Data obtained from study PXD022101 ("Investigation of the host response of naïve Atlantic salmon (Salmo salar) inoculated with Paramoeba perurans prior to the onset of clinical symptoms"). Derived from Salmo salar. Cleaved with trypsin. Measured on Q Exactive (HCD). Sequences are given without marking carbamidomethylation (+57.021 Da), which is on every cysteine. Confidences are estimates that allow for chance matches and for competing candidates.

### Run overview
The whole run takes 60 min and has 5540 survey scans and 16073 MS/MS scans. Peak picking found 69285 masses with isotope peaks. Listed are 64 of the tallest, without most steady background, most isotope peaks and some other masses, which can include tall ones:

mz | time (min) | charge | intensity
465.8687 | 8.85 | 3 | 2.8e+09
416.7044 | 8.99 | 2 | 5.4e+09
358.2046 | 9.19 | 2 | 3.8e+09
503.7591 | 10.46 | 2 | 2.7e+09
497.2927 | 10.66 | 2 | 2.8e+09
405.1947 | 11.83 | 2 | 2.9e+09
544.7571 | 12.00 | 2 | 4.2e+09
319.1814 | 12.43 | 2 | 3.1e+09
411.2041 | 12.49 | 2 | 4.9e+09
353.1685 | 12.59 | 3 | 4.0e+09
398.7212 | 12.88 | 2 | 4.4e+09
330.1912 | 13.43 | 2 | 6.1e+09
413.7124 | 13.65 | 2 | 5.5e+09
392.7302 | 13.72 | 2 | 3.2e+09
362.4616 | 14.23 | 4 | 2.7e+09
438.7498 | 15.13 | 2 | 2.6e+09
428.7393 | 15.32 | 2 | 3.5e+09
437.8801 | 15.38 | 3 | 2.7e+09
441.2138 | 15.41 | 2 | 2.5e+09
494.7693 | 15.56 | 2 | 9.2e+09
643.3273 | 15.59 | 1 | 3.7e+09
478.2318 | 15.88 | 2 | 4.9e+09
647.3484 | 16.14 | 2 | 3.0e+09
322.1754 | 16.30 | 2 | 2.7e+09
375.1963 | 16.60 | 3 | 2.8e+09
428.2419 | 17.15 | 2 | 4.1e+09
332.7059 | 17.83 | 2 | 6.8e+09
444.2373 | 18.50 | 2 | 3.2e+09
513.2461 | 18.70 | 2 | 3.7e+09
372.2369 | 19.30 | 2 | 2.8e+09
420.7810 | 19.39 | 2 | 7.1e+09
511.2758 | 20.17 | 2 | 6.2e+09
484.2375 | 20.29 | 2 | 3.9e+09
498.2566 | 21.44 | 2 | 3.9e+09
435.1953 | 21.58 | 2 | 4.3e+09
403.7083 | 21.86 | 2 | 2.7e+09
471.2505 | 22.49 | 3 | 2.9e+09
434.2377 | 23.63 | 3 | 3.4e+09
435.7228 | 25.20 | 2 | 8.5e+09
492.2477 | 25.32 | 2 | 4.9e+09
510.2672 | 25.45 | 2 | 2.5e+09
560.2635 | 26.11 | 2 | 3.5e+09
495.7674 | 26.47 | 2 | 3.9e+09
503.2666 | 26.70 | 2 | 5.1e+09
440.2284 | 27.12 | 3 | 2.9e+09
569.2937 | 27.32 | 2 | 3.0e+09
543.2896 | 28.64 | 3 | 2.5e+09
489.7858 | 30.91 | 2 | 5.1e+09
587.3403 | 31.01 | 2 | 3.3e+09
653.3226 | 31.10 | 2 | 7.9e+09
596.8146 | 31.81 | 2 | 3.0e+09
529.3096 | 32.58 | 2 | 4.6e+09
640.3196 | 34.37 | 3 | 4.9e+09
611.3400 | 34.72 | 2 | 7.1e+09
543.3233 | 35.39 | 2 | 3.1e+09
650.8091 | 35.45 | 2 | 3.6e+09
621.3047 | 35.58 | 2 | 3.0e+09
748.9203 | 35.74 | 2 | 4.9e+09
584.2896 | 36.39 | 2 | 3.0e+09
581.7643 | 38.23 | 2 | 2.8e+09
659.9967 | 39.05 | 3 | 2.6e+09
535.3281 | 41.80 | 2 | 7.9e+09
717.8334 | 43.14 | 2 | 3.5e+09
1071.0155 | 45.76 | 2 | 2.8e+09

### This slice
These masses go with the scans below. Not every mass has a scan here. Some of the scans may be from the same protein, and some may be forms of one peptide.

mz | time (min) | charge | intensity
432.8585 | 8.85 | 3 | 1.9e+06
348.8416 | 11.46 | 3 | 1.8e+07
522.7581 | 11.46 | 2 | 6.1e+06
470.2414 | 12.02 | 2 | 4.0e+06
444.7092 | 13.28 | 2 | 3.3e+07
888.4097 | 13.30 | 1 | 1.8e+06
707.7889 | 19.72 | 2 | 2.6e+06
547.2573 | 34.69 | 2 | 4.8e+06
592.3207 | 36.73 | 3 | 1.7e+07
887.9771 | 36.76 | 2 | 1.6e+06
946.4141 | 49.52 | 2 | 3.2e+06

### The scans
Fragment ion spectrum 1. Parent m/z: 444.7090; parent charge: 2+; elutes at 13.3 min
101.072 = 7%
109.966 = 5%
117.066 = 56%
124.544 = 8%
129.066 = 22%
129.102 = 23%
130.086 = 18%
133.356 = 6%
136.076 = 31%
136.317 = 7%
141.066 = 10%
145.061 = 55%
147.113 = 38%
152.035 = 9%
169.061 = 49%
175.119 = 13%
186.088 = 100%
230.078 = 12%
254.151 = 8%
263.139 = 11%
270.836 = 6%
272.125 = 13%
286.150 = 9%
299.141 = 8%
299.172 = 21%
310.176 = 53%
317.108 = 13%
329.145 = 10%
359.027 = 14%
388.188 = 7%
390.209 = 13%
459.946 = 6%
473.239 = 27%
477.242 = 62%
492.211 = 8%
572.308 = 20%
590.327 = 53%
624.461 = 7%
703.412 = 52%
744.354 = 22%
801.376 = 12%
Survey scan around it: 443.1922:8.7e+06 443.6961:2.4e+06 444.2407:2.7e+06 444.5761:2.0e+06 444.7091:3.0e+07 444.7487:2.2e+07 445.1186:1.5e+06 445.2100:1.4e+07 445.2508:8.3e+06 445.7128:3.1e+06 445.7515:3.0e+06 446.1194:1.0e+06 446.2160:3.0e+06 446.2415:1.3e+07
Annotation:
mz,ion
117.066,a2
145.061,b2
310.176,y2
147.113,y1
136.076,Y immonium
473.239,y3
129.102,y1-H2O
744.354,y6
572.308,y4
130.086,y1-NH3
272.125,int(GDV)
317.108,b4
801.376,y7
230.078,int(GGD)
329.145,int(GGDV)
Plausible peptides:
* SGGDVYYK: near certain, 99%
Another precursor seems to contribute: GQLISSQR/2 at m/z 444.75, with y1 175.119, b2 186.088, b3 299.172, y3 390.209, y4 477.242, y5 590.327, y6 703.412

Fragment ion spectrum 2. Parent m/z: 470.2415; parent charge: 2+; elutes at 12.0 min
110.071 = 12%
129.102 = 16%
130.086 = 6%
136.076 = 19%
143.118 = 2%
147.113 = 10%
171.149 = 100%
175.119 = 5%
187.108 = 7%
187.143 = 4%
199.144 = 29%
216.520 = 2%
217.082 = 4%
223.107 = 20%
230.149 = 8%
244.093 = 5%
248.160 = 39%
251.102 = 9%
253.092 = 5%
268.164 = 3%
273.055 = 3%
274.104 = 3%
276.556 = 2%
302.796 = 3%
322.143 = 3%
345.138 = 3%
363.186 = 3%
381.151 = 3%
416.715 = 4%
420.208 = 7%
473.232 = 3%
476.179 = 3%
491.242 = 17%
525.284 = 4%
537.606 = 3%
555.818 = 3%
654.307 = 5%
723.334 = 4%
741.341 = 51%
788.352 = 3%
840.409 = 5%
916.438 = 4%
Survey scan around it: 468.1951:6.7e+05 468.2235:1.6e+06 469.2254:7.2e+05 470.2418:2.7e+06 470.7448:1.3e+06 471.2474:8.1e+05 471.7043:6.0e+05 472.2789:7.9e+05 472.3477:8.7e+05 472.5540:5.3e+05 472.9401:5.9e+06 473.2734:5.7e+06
Annotation:
mz,ion
171.149,a2
741.341,y7
248.160,y2
199.144,b2
223.107,int(SY-CO)
136.076,Y immonium
491.242,y5
129.102,y1-H2O
147.113,y1
251.102,int(SY)
230.149,y2-H2O
187.108,int(VS)
420.208,y4
130.086,y1-NH3
840.409,y8
654.307,y6
244.093,int(AGD)
217.082,int(DT)
723.334,y7-H2O
268.164,b3-H2O
473.232,y5-H2O
363.186,y3
274.104,int(GDT)
345.138,int(AGDT)
Plausible peptides:
* VVSYAGDTK: near certain, 99%

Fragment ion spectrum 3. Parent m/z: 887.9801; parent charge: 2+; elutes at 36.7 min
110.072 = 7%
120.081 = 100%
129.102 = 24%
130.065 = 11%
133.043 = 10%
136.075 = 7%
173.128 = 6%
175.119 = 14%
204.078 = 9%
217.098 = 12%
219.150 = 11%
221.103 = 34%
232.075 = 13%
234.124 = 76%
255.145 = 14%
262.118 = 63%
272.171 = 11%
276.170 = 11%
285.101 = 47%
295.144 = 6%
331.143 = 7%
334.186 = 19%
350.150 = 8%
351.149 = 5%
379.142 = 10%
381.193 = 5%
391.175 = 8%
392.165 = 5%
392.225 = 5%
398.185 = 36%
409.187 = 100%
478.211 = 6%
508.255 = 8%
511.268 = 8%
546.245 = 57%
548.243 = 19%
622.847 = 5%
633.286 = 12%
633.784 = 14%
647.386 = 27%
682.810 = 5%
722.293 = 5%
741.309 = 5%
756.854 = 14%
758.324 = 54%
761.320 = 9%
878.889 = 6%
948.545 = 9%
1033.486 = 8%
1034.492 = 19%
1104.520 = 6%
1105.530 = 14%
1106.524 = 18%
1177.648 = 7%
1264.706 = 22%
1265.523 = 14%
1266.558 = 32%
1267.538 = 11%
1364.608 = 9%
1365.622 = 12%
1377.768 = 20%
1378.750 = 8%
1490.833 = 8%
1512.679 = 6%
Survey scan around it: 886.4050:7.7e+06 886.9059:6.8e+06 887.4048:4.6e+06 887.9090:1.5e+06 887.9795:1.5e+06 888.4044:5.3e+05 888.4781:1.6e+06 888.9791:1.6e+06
Annotation:
mz,ion
285.101,b2
398.185,b3
221.103,b2-CH4SO
647.386,y5
1264.706,y11
1377.768,y12
334.186,b3-CH4SO
175.119,y1
948.545,y8
508.255,b9²⁺
511.268,b4
1490.833,y13
1177.648,y10
110.072,H immonium
136.075,Y immonium
Plausible peptides:
* M[+15.9949]HLLSTQSTIPYVLR: near certain, 99%
Another precursor seems to contribute: NFFVCAFKPDGGCPR/2 at m/z 886.40, with b2 262.118, y2 272.171, b3 409.187, y5 546.245, y7 758.324, y9 1033.486, y10 1104.520

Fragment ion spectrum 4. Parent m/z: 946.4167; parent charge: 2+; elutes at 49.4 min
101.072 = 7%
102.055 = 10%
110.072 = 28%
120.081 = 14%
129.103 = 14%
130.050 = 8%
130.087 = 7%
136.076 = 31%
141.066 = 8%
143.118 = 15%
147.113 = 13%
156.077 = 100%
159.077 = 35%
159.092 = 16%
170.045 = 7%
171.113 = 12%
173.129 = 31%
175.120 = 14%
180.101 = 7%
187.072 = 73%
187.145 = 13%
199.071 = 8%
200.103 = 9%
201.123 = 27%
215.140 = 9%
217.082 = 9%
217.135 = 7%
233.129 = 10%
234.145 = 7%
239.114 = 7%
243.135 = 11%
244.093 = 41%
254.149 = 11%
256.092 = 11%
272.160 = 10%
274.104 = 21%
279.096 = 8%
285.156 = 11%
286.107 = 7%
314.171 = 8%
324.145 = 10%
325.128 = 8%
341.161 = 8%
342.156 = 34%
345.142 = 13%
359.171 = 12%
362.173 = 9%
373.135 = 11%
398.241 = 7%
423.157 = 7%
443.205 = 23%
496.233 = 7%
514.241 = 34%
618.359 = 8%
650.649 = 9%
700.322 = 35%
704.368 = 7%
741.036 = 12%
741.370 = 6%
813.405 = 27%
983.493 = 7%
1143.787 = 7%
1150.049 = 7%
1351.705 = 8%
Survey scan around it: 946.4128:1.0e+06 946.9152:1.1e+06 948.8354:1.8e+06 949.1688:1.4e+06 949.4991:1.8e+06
Annotation:
mz,ion
156.077,y1
187.072,b2
244.093,b3
700.322,y5
159.077,a2
342.156,y2
514.241,y4
136.076,Y immonium
110.072,H immonium
813.405,y6
443.205,y3
274.104,int(GES)
159.092,W immonium
143.118,int(GI-CO)
345.142,a4
171.113,int(GI)
359.171,int(WAT)
373.135,b4
285.156,int(NGI)
256.092,int(GES-H2O)
324.145,y2-H2O
102.055,E immonium
217.082,int(ES)
199.071,int(ES-H2O)
279.096,int(YD)
341.161,int(WAT-H2O)
398.241,int(NGII)
496.233,y4-H2O
Plausible peptides:
* DAGESGYDNGIIWATWH: near certain, 99%

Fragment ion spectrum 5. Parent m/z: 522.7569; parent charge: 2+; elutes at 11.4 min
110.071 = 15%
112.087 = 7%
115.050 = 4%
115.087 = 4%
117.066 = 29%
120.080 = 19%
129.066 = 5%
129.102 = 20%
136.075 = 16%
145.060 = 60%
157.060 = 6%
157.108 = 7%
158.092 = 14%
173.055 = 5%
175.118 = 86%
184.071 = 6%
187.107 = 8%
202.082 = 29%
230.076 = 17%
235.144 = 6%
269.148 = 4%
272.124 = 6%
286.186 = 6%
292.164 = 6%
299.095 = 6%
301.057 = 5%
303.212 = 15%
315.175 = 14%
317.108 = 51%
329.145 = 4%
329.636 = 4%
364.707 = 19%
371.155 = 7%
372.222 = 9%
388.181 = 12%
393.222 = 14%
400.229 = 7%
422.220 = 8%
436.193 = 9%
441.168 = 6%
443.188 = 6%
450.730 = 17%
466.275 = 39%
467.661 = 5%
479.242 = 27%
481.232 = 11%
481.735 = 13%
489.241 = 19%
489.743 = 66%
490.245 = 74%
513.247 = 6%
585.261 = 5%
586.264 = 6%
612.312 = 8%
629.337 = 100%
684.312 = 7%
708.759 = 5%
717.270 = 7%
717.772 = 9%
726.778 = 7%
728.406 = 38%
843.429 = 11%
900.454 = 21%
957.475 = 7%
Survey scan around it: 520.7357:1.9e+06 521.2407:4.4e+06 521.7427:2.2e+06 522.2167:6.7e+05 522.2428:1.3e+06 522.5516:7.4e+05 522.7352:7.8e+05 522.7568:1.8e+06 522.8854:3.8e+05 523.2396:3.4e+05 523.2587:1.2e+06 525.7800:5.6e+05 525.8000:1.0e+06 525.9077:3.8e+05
Relative to scan 1, the neutral mass is about 156.10 Da heavier. Shared peaks include scan 1's b2 and b4. Moved by the same mass: scan 1's y1 to 303.212 (y2 here), y2 to 466.275 (y3 here), y3 to 629.337 (y4 here), y4 to 728.406 (y5 here), y6 to 900.454 (y7 here).
Annotation:
mz,ion
629.337,y4
175.118,y1
145.060,b2
317.108,b4
466.275,y3
728.406,y5
117.066,a2
202.082,b3
479.242,y8²⁺
900.454,y7
364.707,y5²⁺
230.076,int(GGD)
450.730,y7²⁺
136.075,Y immonium
303.212,y2
315.175,y4²⁺
158.092,y1-NH3
843.429,y6
422.220,y6²⁺
612.312,y4-NH3
112.087,R-NH3 immonium
957.475,y8
157.108,y1-H2O
292.164,int(YK)
272.124,int(GDV)
286.186,y2-NH3
299.095,b4-H2O
184.071,b3-H2O
173.055,int(GD)
329.145,int(GGDV)
115.050,int(GG)
Plausible peptides:
* SGGDVYYKR: near certain, 99%

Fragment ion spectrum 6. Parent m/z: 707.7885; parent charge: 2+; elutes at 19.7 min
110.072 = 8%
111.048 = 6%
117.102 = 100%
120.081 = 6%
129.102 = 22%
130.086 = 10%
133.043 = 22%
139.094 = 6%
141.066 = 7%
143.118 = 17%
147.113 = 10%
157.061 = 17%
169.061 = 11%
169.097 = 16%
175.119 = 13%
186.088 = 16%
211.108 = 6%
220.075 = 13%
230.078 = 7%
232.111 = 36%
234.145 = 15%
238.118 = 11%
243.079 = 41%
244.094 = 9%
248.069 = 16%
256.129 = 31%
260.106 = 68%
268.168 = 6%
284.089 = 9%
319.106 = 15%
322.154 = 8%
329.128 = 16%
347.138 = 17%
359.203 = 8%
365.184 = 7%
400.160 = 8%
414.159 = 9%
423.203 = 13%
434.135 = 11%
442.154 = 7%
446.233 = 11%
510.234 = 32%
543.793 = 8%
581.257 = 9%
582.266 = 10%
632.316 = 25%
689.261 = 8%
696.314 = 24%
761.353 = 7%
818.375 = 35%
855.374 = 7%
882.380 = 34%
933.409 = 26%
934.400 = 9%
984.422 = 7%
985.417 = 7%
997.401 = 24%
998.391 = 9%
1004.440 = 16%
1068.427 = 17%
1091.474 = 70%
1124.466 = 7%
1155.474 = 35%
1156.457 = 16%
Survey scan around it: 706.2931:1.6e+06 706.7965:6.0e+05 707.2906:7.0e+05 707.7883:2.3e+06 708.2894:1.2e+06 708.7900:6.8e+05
Annotation:
mz,ion
1091.474,y10-CH4SO
260.106,b2
232.111,a2
1155.474,y10
818.375,y7-CH4SO
882.380,y7
510.234,y4
933.409,y8-CH4SO
632.316,y5-CH4SO
997.401,y8
696.314,y5
133.043,C(cam) immonium
347.138,b3
329.128,b3-H2O
1004.440,y9-CH4SO
319.106,int(CSA)
423.203,y3
175.119,y1
446.233,y4-CH4SO
434.135,int(CSAD)
244.094,int(ADG)
322.154,y2
359.203,y3-CH4SO
761.353,y6-CH4SO
Plausible peptides:
* VCSADGEWSTM[+15.9949]R: near certain, 99%

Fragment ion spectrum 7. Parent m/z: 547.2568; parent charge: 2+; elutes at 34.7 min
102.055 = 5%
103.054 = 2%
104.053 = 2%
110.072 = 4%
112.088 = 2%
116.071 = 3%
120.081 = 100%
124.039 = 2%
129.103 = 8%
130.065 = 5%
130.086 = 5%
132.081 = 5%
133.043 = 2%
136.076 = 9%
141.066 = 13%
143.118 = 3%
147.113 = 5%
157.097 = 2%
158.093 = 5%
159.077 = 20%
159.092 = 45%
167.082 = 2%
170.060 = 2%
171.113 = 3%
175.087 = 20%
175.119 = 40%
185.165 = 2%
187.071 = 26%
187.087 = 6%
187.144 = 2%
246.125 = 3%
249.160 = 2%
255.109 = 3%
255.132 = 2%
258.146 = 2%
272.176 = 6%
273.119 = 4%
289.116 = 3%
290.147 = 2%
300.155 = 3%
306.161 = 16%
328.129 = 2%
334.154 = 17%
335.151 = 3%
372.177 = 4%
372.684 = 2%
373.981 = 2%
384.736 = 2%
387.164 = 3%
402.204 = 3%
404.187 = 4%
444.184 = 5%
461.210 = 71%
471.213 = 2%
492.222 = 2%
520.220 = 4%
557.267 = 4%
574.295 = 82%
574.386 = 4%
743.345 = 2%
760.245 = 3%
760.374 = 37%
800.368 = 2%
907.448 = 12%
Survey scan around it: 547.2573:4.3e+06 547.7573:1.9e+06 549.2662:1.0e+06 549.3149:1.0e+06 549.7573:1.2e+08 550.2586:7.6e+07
Annotation:
mz,ion
120.081,F immonium
574.295,y5
461.210,y4
159.092,W immonium
175.119,y1
760.374,y6
187.071,b2
159.077,a2
334.154,int(FW)
306.161,int(FW-CO)
907.448,y7
158.093,y1-NH3
102.055,E immonium
444.184,y4-NH3
273.119,y2-NH3
404.187,y3
520.220,b4
557.267,y5-NH3
372.177,y6-NH3²⁺
387.164,y3-NH3
171.113,int(LG)
143.118,int(LG-CO)
290.147,y2
743.345,y6-NH3
492.222,a4
112.088,R-NH3 immonium
Plausible peptides:
* GEFWLGNDR: near certain, 99%

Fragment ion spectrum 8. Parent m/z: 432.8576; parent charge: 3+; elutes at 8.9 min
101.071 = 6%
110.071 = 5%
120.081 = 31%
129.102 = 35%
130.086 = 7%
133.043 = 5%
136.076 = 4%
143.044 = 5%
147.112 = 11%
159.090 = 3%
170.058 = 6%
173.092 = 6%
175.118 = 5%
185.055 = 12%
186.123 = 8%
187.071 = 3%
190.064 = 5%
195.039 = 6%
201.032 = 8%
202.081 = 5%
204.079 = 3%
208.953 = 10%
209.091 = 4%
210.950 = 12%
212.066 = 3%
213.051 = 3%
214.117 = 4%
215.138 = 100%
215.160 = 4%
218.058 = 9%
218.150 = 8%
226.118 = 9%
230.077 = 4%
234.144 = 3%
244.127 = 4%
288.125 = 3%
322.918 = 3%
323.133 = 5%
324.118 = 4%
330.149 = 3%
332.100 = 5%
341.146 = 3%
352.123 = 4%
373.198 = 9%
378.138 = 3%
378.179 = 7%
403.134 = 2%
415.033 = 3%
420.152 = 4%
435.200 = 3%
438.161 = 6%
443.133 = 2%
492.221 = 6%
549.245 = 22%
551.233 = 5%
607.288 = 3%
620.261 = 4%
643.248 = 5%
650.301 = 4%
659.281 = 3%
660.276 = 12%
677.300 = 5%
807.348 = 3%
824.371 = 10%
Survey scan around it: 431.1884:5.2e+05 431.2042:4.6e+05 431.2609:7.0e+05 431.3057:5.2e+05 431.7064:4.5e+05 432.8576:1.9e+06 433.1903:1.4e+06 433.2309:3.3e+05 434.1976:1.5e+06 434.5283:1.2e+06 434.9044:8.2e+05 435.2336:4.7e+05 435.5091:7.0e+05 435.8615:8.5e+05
Annotation:
mz,ion
129.102,y1-H2O
120.081,F immonium
549.245,y5
660.276,y6-NH3
147.112,y1
824.371,y7
218.150,y2
378.179,y3
130.086,y1-NH3
492.221,y4
101.071,Q immonium
677.300,y6
202.081,a2
133.043,C(cam) immonium
332.100,int(GNC)
620.261,b5
230.077,b2
212.066,b2-H2O
807.348,y7-NH3
213.051,b2-NH3
403.134,int(GNCA)
Plausible peptides:
* DNDKFQGNCAK: near certain, 99%

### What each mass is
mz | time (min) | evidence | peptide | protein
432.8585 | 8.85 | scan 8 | DNDKFQGNCAK | fgg
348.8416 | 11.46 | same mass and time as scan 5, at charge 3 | SGGDVYYKR | fgg
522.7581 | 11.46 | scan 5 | SGGDVYYKR | fgg
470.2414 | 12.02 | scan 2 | VVSYAGDTK | Urokinase plasminogen activator surface receptor isoform X2 (A0A1S3N9A4)
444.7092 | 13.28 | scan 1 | SGGDVYYK | fgg
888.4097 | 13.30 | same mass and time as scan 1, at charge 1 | SGGDVYYK | fgg
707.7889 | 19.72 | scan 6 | VCSADGEWSTM[+15.9949]R | C3/C5 convertase (A0A1S3NRD5)
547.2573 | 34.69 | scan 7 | GEFWLGNDR | FGL2
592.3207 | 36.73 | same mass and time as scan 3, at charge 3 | M[+15.9949]HLLSTQSTIPYVLR | fgg
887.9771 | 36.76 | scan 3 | M[+15.9949]HLLSTQSTIPYVLR | fgg
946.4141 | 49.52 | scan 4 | DAGESGYDNGIIWATWH | fgg

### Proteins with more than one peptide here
- Scans 1, 3, 4, 5 and 8: 5 peptides of Fibrinogen gamma chain (fgg, A0A1S3RF10). These scans cover residues 96-104, 252-266, 337-347 and 377-393 of its 429 residues.